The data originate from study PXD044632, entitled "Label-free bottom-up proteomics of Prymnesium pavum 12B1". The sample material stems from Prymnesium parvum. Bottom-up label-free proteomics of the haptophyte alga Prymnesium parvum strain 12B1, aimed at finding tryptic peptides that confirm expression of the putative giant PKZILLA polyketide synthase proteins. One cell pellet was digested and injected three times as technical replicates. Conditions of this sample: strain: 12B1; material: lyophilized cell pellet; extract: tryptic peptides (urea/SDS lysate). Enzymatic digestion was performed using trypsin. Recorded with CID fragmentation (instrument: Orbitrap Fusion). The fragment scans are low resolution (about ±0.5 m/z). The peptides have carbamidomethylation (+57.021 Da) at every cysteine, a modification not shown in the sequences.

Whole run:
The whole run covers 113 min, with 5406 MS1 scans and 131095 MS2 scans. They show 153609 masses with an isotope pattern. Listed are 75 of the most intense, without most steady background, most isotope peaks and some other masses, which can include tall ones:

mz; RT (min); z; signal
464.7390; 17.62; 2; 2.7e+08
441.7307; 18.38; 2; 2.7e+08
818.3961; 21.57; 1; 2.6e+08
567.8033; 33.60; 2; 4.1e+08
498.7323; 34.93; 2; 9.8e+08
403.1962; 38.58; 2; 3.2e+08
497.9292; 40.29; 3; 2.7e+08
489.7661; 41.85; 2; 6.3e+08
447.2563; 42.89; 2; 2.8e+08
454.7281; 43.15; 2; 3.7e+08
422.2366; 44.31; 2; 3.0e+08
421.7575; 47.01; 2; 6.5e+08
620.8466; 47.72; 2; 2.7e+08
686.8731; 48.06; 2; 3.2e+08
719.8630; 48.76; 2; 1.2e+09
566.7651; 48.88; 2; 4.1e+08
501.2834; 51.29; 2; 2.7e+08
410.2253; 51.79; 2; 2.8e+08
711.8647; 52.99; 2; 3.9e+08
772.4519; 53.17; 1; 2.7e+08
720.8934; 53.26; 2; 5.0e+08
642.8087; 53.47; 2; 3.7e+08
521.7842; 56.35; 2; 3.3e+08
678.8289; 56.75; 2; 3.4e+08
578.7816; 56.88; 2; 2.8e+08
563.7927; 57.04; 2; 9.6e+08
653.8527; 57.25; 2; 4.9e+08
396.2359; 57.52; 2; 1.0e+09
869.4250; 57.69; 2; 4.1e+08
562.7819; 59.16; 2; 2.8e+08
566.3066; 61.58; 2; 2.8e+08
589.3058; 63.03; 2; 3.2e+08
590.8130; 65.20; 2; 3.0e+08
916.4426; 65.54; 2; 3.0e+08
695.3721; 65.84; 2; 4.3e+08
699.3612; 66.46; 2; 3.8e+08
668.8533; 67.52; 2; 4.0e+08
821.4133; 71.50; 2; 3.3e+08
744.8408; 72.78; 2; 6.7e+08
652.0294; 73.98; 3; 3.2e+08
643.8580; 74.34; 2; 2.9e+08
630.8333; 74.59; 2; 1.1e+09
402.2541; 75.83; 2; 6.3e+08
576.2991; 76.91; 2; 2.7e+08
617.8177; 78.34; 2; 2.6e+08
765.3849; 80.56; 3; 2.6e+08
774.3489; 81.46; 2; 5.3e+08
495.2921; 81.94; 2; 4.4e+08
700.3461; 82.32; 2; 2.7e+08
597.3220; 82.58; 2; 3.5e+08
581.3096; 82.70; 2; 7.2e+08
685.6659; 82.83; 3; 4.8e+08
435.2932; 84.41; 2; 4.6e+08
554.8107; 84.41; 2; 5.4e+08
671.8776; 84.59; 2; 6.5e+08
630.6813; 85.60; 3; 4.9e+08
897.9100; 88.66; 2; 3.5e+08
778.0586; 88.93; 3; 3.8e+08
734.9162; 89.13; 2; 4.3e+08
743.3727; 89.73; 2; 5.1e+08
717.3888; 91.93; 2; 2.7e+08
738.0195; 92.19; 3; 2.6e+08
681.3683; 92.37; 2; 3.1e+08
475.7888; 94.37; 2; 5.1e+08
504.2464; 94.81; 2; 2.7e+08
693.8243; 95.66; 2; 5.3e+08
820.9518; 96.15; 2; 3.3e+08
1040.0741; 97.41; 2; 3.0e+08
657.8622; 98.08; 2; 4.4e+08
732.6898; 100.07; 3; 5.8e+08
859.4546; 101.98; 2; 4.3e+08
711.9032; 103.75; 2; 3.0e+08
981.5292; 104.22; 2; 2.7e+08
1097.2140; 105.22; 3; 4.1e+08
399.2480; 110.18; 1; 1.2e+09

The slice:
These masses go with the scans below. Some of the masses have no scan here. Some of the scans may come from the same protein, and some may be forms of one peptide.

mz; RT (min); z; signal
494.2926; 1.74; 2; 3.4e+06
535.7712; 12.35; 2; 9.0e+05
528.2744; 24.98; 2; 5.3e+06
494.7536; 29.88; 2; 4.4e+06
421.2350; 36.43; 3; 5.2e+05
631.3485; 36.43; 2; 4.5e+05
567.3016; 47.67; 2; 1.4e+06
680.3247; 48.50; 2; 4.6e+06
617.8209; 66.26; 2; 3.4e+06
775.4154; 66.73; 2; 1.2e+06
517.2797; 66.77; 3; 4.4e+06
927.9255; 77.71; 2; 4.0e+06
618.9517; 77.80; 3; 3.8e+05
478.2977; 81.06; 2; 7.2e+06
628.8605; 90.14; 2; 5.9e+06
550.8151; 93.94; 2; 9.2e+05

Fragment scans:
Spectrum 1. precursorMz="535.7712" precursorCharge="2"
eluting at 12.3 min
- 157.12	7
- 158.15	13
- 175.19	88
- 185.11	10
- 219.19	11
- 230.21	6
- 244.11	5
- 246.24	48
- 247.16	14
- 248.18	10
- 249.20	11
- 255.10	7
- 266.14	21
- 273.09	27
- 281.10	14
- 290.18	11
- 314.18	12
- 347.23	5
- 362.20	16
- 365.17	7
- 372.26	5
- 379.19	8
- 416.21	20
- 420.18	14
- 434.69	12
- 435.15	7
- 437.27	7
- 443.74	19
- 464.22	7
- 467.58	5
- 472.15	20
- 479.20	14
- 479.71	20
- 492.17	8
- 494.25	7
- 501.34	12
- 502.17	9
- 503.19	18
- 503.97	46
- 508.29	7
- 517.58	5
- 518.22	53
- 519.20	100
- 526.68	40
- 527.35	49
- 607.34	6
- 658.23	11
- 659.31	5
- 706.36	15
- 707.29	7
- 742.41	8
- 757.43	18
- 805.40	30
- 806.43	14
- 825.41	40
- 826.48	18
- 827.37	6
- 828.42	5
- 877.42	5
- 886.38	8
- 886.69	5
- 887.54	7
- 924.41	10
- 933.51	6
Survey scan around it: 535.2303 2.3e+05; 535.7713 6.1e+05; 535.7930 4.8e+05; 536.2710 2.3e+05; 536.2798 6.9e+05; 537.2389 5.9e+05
Candidate sequences:
1. HQVVVM(ox)DAR, probability 0.99
Source protein: Uncharacterized protein (AB1Y20_010715, A0AB34ISY0)
Peak labels: 175.19: y1; 246.24: y2; 508.29: y4; 607.34: y5; 706.36: y6; 805.40: y7; 933.51: y8; 266.14: b2; 365.17: b3; 464.22: b4; 825.41: b7; 157.12: y1-H2O; 158.15: y1-NH3; 249.20: b2-NH3; 347.23: b3-H2O; 526.68: precursor-H2O++; 707.29: y6 isotope; 806.43: y7 isotope; 826.48: b7 isotope

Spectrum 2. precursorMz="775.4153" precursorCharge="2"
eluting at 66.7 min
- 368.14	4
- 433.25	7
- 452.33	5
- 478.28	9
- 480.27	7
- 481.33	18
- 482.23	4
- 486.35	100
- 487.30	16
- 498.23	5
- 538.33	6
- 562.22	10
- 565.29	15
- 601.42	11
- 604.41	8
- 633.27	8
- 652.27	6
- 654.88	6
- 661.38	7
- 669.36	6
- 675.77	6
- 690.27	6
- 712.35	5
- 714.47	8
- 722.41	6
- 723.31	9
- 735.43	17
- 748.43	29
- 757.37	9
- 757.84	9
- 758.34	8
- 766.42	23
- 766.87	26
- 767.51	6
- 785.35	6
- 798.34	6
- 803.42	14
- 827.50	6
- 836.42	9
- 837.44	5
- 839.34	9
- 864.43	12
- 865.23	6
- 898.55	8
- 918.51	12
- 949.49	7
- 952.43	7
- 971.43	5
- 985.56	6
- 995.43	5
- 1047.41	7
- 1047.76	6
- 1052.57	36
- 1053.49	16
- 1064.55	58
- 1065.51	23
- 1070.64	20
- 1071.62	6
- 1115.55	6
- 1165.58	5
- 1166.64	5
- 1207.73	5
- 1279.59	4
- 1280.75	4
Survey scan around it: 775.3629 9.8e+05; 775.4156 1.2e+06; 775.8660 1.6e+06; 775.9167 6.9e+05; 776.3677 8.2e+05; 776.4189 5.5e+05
Candidate sequences:
1. VAATHGDAILDPLTR, probability 0.99
Source protein: Amidophosphoribosyltransferase (AB1Y20_022375, A0AB34JIM6)
Peak labels: 486.35: y4; 601.42: y5; 714.47: y6; 827.50: y7; 898.55: y8; 1070.64: y10; 1207.73: y11; 604.41: y11++; 654.88: y12++; 480.27: b5; 652.27: b7; 723.31: b8; 836.42: b9; 949.49: b10; 1064.55: b11; 1052.57: y10-H2O; 452.33: a5; 766.42: precursor-H2O++; 487.30: y4 isotope; 837.44: b9 isotope; 1053.49: y10-H2O isotope; 1065.51: b11 isotope; 1071.62: y10 isotope

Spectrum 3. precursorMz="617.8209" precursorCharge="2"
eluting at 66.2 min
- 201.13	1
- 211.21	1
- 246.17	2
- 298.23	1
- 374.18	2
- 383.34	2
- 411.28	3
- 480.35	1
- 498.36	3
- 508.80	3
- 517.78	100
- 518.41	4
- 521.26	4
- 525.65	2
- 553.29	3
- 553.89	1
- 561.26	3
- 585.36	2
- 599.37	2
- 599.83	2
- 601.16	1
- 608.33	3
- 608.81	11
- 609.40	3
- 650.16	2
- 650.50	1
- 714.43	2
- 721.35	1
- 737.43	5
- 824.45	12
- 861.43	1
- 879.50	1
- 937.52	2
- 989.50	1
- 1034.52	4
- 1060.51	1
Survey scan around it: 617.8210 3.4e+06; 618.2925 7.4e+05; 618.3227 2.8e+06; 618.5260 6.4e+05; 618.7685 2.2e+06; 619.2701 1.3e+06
Candidate sequences:
1. LSPISSEFQAR, probability 0.99
Source protein: Amidophosphoribosyltransferase (AB1Y20_022375, A0AB34JIM6)
Peak labels: 246.17: y2; 521.26: y4; 737.43: y6; 824.45: y7; 937.52: y8; 1034.52: y9; 517.78: y9++; 561.26: y10++; 201.13: b2; 298.23: b3; 411.28: b4; 498.36: b5; 585.36: b6; 714.43: b7; 861.43: b8; 989.50: b9; 1060.51: b10; 508.80: y9-H2O++; 480.35: b5-H2O; 383.34: a4; 608.81: precursor-H2O++

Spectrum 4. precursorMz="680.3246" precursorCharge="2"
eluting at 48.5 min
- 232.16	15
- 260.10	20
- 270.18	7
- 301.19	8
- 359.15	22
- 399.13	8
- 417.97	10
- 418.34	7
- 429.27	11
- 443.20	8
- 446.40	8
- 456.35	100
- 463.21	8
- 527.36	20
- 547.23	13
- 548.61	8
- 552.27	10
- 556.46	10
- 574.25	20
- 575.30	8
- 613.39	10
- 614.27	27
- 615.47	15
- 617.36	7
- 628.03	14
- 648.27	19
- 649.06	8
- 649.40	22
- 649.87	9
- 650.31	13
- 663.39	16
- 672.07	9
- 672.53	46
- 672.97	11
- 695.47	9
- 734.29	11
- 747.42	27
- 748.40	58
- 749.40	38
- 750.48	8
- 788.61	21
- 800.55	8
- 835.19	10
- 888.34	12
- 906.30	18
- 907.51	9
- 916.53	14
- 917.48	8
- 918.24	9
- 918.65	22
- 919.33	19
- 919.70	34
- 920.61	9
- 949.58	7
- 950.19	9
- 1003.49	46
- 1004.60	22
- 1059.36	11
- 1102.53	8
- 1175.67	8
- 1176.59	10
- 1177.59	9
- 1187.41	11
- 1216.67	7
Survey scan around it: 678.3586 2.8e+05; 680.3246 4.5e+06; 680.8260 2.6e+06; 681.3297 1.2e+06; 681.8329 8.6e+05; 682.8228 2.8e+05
Candidate sequences:
1. GQDAAGIVTEDAGR, probability 0.90
Source protein: Amidophosphoribosyltransferase (AB1Y20_022375, A0AB34JIM6)
Peak labels: 232.16: y2; 418.34: y4; 547.23: y5; 648.27: y6; 747.42: y7; 301.19: b3; 443.20: b5; 613.39: b7

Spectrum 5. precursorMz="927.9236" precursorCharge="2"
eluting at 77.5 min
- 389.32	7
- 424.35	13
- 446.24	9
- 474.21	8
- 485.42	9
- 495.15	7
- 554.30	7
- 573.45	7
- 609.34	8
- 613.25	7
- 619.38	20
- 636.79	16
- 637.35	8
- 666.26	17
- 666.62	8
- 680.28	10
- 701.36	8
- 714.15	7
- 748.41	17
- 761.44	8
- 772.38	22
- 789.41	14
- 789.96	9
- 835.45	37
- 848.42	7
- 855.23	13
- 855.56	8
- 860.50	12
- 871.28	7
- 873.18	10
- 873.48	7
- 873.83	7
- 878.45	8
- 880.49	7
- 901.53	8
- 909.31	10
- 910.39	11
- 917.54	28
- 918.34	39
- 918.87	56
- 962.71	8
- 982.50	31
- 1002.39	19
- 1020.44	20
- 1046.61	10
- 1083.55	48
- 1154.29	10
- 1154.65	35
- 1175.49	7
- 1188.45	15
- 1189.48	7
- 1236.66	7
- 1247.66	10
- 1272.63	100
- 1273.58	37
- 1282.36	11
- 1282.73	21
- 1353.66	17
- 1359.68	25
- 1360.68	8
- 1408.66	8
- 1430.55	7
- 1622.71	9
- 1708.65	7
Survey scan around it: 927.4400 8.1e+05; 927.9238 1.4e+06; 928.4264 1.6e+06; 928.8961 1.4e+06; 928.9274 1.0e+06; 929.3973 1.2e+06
Candidate sequences:
1. VTDWAQATFSESEQQK, probability 0.99
Source protein: Uncharacterized protein (AB1Y20_010715, A0AB34ISY0)
Peak labels: 619.38: y5; 748.41: y6; 835.45: y7; 982.50: y8; 1083.55: y9; 1154.65: y10; 1282.73: y11; 1353.66: y12; 878.45: y15++; 573.45: b5; 701.36: b6; 772.38: b7; 873.48: b8; 1020.44: b9; 1236.66: b11; 1708.65: b15; 761.44: y13-H2O++; 474.21: a4; 918.87: precursor-H2O++

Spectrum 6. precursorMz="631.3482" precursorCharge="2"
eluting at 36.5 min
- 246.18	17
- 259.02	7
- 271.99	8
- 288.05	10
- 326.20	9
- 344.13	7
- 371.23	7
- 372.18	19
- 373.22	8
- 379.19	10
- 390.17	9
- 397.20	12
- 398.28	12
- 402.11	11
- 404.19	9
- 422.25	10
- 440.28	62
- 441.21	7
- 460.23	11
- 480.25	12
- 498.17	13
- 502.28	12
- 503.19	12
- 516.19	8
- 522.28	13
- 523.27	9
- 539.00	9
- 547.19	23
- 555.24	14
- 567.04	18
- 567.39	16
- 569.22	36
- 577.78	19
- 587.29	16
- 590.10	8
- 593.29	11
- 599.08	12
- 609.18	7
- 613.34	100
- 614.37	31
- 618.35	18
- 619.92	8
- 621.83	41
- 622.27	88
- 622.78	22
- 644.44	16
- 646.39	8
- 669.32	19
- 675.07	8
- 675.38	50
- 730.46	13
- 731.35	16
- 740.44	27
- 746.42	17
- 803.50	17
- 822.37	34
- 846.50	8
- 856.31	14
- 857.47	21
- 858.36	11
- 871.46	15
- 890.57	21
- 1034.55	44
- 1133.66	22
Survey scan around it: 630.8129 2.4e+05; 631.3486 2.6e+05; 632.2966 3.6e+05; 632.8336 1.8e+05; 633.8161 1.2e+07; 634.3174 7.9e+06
Candidate sequences:
1. KVYMASAAPPVK, probability 0.99
Source protein: Amidophosphoribosyltransferase (AB1Y20_022375, A0AB34JIM6)
Peak labels: 246.18: y2; 440.28: y4; 669.32: y7; 740.44: y8; 871.46: y9; 1034.55: y10; 1133.66: y11; 567.39: y11++; 522.28: b4; 593.29: b5; 822.37: b8; 422.25: y4-H2O; 326.20: y3-NH3 or y7-H2O++; 622.27: precursor-H2O++; 441.21: y4 isotope

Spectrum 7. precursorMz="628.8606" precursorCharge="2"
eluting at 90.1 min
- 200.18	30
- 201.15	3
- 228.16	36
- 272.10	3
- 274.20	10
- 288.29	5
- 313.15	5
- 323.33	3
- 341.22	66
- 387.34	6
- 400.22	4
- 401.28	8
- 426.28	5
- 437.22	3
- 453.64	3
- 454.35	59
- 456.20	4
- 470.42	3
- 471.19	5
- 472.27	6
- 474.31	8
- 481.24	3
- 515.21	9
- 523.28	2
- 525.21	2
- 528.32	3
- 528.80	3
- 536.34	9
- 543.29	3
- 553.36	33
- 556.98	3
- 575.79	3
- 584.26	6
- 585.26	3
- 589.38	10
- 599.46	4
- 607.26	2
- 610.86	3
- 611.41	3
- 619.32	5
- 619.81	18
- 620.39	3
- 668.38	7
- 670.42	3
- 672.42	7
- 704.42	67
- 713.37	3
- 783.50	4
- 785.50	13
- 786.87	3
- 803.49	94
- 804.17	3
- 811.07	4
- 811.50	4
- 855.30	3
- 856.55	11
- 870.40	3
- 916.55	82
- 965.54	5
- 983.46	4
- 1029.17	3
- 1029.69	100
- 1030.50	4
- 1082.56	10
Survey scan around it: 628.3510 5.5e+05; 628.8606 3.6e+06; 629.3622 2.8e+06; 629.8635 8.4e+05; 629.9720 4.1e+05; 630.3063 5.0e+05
Candidate sequences:
1. NILLVDDSIVR, probability 0.99
Source protein: Amidophosphoribosyltransferase (AB1Y20_022375, A0AB34JIM6)
Peak labels: 274.20: y2; 387.34: y3; 474.31: y4; 589.38: y5; 704.42: y6; 803.49: y7; 916.55: y8; 1029.69: y9; 515.21: y9++; 228.16: b2; 341.22: b3; 454.35: b4; 553.36: b5; 668.38: b6; 783.50: b7; 870.40: b8; 1082.56: b10; 785.50: y7-H2O; 323.33: b3-H2O; 437.22: b4-NH3; 536.34: b5-NH3; 965.54: b9-H2O; 200.18: a2; 313.15: a3; 426.28: a4; 619.81: precursor-H2O++; 1030.50: y9 isotope

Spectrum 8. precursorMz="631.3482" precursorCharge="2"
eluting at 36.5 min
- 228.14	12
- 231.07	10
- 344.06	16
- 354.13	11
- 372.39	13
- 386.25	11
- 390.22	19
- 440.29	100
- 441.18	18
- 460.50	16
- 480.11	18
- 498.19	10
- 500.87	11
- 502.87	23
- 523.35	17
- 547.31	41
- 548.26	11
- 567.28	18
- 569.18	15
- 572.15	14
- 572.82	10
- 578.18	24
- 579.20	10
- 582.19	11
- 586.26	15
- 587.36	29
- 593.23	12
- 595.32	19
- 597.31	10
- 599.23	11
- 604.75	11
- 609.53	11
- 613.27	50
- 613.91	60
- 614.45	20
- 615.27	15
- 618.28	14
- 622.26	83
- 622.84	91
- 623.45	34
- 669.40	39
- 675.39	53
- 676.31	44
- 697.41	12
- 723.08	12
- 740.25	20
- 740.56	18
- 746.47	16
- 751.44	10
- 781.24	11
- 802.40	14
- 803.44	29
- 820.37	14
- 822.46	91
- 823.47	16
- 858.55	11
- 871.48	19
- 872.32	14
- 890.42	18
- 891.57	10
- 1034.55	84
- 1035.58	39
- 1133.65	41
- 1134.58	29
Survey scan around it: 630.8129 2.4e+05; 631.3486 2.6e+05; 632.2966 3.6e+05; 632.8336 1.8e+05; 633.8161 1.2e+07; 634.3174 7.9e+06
The same precursor as scan 6 and at about the same time. The peaks in common include that scan's b8, y4, y7, y8, y9, y10, y11 and y11++.
Candidate sequences:
1. KVYMASAAPPVK, probability 0.99
Source protein: Amidophosphoribosyltransferase (AB1Y20_022375, A0AB34JIM6)
Peak labels: 440.29: y4; 669.40: y7; 740.56: y8; 871.48: y9; 1034.55: y10; 1133.65: y11; 567.28: y11++; 228.14: b2; 593.23: b5; 751.44: b7; 822.46: b8; 622.84: precursor-H2O++; 441.18: y4 isotope; 823.47: b8 isotope; 1035.58: y10 isotope; 1134.58: y11 isotope

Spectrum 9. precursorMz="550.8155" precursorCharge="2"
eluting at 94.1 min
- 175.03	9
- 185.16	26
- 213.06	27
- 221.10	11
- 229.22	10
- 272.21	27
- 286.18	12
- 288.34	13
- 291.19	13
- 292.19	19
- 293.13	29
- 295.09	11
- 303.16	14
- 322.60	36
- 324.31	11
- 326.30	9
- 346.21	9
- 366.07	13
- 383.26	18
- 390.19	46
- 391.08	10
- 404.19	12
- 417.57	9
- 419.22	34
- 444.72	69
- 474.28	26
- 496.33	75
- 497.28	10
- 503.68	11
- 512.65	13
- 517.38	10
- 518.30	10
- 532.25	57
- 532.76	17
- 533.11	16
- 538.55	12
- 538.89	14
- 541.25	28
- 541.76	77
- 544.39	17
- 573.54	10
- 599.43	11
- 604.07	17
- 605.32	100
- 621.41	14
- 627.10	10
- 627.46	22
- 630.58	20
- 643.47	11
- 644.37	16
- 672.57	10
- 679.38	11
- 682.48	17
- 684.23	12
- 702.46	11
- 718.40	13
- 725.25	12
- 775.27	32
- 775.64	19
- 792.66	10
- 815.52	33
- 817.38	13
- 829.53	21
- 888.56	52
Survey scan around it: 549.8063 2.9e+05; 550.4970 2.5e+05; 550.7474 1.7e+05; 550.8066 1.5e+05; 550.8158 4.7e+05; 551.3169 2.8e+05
Candidate sequences:
1. IVLGLWM(ox)PR, probability 0.99
Source protein: Uncharacterized protein (AB1Y20_010715, A0AB34ISY0)
Peak labels: 175.03: y1; 272.21: y2; 419.22: y3; 605.32: y4; 303.16: y4++; 718.40: y5; 775.27: y6; 888.56: y7; 444.72: y7++; 213.06: b2; 326.30: b3; 383.26: b4; 496.33: b5; 682.48: b6; 829.53: b7; 185.16: a2; 541.76: precursor-H2O++; 497.28: b5 isotope

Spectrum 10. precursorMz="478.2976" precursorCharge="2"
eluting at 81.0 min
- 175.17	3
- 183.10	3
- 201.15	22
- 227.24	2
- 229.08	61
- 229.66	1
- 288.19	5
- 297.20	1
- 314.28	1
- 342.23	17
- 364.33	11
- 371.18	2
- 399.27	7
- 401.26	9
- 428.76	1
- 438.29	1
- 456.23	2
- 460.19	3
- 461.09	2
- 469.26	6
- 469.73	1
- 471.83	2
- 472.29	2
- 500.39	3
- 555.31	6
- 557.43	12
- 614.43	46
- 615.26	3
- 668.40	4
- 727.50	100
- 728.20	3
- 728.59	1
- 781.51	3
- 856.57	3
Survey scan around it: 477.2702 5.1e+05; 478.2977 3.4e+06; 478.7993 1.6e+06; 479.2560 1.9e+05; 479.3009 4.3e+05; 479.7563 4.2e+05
Candidate sequences:
1. VEIGGVLLR, probability 0.99
Source protein: Uncharacterized protein (AB1Y20_010715, A0AB34ISY0)
Peak labels: 175.17: y1; 288.19: y2; 401.26: y3; 500.39: y4; 557.43: y5; 614.43: y6; 727.50: y7; 364.33: y7++; 856.57: y8; 229.08: b2; 342.23: b3; 399.27: b4; 456.23: b5; 555.31: b6; 668.40: b7; 781.51: b8; 438.29: b5-H2O; 201.15: a2; 314.28: a3; 371.18: a4; 469.26: precursor-H2O++; 615.26: y6 isotope

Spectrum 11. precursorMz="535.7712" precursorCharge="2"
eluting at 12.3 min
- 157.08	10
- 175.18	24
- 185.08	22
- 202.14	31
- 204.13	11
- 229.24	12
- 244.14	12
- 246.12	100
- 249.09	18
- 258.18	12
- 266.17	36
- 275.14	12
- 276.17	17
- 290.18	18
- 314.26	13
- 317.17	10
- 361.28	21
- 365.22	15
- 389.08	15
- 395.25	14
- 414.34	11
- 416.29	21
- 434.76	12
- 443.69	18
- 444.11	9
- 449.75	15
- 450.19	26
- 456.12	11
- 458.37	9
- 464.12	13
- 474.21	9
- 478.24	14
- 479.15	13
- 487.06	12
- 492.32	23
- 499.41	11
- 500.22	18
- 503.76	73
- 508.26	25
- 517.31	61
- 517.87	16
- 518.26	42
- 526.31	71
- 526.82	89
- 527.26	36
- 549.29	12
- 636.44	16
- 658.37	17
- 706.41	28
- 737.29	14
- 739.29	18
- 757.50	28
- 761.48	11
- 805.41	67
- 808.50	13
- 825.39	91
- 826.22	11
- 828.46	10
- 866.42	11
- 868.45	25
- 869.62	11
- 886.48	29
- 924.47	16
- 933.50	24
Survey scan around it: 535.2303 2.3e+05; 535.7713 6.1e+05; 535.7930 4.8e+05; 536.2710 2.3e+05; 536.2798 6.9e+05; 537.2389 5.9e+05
Same precursor as scan 1 and at about the same time. Recurring here: that scan's b3, b7, y1, y2, y4, y6, y7 and y8.
Candidate sequences:
1. HQVVVM(ox)DAR, probability 0.99
Source protein: Uncharacterized protein (AB1Y20_010715, A0AB34ISY0)
Peak labels: 175.18: y1; 246.12: y2; 361.28: y3; 508.26: y4; 706.41: y6; 805.41: y7; 933.50: y8; 266.17: b2; 365.22: b3; 825.39: b7; 249.09: b2-NH3; 526.82: precursor-H2O++; 826.22: b7 isotope

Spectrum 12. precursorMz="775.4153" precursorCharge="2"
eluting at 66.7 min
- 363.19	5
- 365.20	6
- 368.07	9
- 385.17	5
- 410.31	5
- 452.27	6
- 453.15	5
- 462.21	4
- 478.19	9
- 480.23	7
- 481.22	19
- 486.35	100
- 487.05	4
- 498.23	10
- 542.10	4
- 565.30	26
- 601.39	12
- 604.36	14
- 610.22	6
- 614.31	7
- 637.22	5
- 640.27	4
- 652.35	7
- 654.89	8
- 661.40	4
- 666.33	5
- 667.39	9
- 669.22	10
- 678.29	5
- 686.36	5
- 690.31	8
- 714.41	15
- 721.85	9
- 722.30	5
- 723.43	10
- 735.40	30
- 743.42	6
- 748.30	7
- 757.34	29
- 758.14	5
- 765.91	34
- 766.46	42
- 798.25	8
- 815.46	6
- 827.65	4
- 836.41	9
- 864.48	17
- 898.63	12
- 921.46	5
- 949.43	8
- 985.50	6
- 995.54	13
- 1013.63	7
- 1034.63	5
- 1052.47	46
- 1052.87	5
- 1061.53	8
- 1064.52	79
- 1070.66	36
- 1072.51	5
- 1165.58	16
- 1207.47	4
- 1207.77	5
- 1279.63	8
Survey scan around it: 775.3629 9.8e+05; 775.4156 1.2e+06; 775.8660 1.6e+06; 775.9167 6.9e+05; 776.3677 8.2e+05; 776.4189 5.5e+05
The same precursor as scan 2 and at about the same time. The peaks in common include scan 2's y5, y6, y7, y8, y10, y11, y11++ and y12++.
Candidate sequences:
1. VAATHGDAILDPLTR, probability 0.99
Source protein: Amidophosphoribosyltransferase (AB1Y20_022375, A0AB34JIM6)
Peak labels: 486.35: y4; 601.39: y5; 714.41: y6; 827.65: y7; 898.63: y8; 1013.63: y9; 1070.66: y10; 1207.77: y11; 604.36: y11++; 654.89: y12++; 480.23: b5; 652.35: b7; 723.43: b8; 836.41: b9; 949.43: b10; 1064.52: b11; 995.54: y9-H2O; 462.21: b5-H2O; 452.27: a5; 766.46: precursor-H2O++

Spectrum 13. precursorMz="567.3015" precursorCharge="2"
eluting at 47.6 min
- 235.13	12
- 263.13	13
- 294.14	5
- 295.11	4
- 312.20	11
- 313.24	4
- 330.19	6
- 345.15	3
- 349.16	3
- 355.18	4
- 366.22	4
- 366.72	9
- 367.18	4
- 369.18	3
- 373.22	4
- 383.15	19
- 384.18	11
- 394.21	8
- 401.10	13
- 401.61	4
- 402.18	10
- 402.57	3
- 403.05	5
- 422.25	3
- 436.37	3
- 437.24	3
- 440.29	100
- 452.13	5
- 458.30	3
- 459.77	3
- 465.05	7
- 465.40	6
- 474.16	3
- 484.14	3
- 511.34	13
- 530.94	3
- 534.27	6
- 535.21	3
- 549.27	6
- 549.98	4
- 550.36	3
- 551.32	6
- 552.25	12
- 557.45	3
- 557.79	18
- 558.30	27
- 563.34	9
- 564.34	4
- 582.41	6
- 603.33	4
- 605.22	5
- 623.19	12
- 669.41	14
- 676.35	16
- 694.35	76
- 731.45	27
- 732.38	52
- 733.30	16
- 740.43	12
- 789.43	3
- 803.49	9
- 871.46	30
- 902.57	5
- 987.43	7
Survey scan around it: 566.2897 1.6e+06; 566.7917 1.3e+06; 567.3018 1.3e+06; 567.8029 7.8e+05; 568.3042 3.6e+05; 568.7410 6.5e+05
Against scan 6, the neutral mass is about 128.09 Da lighter. Shared peaks include scan 6's y4, y7, y8 and y9. Shifted by that mass: scan 6's b4 to 394.21 (b3 here), b8 to 694.35 (b7 here).
Candidate sequences:
1. VYMASAAPPVK, probability 0.99
Source protein: Amidophosphoribosyltransferase (AB1Y20_022375, A0AB34JIM6)
Peak labels: 440.29: y4; 511.34: y5; 582.41: y6; 669.41: y7; 740.43: y8; 871.46: y9; 263.13: b2; 394.21: b3; 552.25: b5; 623.19: b6; 694.35: b7; 987.43: b10; 422.25: y4-H2O; 534.27: b5-H2O; 605.22: b6-H2O; 676.35: b7-H2O; 235.13: a2; 366.22: a3; 558.30: precursor-H2O++

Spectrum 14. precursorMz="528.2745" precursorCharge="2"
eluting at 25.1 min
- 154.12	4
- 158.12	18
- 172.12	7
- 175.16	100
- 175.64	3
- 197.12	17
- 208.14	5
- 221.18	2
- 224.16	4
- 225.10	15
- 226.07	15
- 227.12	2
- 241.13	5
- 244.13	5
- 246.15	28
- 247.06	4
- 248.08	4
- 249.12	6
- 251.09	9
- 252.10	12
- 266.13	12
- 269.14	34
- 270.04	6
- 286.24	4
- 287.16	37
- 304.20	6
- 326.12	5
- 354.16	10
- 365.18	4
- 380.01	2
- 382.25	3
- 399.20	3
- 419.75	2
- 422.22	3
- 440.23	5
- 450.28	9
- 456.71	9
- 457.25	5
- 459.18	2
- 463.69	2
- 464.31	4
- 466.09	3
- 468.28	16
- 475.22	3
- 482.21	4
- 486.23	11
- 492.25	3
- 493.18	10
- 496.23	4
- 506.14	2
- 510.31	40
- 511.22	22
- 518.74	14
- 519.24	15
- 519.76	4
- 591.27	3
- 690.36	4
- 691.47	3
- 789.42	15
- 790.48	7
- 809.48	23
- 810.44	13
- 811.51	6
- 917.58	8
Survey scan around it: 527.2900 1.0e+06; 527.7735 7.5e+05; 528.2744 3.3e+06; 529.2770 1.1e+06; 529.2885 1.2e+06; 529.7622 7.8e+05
Candidate sequences:
1. HQVVVMDAR at M+1, probability 0.99
Source protein: Uncharacterized protein (AB1Y20_010715, A0AB34ISY0)
Peak labels: 175.16: y1; 246.15: y2; 492.25: y4; 591.27: y5; 690.36: y6; 789.42: y7; 917.58: y8; 266.13: b2; 365.18: b3; 464.31: b4; 809.48: b7; 158.12: y1-NH3; 475.22: y4-NH3; 287.16: y5-H2O++; 450.28: y8-H2O++; 249.12: b2-NH3; 518.74: precursor-H2O++; 790.48: y7 isotope; 810.44: b7 isotope

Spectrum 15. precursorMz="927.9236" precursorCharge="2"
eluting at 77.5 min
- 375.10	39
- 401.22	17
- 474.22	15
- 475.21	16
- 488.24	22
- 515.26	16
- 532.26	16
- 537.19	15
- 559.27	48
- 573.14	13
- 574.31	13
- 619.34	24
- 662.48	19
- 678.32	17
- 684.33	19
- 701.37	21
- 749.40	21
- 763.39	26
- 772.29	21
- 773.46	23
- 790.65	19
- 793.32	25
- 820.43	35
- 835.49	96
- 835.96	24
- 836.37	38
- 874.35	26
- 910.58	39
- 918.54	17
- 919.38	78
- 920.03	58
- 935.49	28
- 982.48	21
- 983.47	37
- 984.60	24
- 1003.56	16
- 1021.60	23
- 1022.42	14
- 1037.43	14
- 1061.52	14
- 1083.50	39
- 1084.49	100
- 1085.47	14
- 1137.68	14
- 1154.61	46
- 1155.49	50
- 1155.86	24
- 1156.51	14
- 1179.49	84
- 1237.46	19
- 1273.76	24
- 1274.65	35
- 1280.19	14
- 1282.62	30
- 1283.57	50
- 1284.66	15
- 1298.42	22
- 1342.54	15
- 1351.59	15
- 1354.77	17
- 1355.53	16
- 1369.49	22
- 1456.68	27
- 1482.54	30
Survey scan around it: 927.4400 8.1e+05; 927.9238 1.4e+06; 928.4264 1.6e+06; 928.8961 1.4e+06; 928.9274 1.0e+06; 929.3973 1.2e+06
Same precursor as scan 5 and at about the same time. Shared peaks include that scan's b6, b7, y5, y7, y8, y9, y10 and y11.
Candidate sequences:
1. VTDWAQATFSESEQQK, probability 0.90
Source protein: Uncharacterized protein (AB1Y20_010715, A0AB34ISY0)
Peak labels: 532.26: y4; 619.34: y5; 835.49: y7; 982.48: y8; 1083.50: y9; 1154.61: y10; 1282.62: y11; 573.14: b5; 701.37: b6; 772.29: b7; 515.26: y4-NH3; 684.33: b6-NH3; 1003.56: b9-NH3; 474.22: a4; 919.38: precursor-H2O++

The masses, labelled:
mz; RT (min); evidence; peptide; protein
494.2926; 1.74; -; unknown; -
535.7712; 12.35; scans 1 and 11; HQVVVM(ox)DAR; Uncharacterized protein (A0AB34ISY0)
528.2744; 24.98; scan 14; HQVVVMDAR at M+1; Uncharacterized protein (A0AB34ISY0)
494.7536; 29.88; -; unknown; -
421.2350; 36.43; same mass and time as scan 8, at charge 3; KVYMASAAPPVK; Amidophosphoribosyltransferase (A0AB34JIM6)
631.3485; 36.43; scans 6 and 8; KVYMASAAPPVK; Amidophosphoribosyltransferase (A0AB34JIM6)
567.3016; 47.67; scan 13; VYMASAAPPVK; Amidophosphoribosyltransferase (A0AB34JIM6)
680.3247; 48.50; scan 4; GQDAAGIVTEDAGR; Amidophosphoribosyltransferase (A0AB34JIM6)
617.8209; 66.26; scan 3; LSPISSEFQAR; Amidophosphoribosyltransferase (A0AB34JIM6)
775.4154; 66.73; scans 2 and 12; VAATHGDAILDPLTR; Amidophosphoribosyltransferase (A0AB34JIM6)
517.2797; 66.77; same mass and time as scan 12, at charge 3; VAATHGDAILDPLTR; Amidophosphoribosyltransferase (A0AB34JIM6)
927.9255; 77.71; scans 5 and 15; VTDWAQATFSESEQQK; Uncharacterized protein (A0AB34ISY0)
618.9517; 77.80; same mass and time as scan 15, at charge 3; VTDWAQATFSESEQQK; Uncharacterized protein (A0AB34ISY0)
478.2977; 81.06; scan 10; VEIGGVLLR; Uncharacterized protein (A0AB34ISY0)
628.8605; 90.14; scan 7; NILLVDDSIVR; Amidophosphoribosyltransferase (A0AB34JIM6)
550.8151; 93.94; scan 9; IVLGLWM(ox)PR; Uncharacterized protein (A0AB34ISY0)

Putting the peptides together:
- Scans 1, 5, 9, 10, 11, 14 and 15: 4 peptides of Uncharacterized protein (AB1Y20_010715, A0AB34ISY0). These scans cover residues 68-76, 96-111, 131-139 and 182-190 of its 304 residues.
- Scans 2, 3, 4, 6, 7, 8, 12 and 13: 6 peptides of Amidophosphoribosyltransferase (AB1Y20_022375, A0AB34JIM6). These scans cover residues 53-66, 171-185, 410-431 and 449-460 of its 582 residues.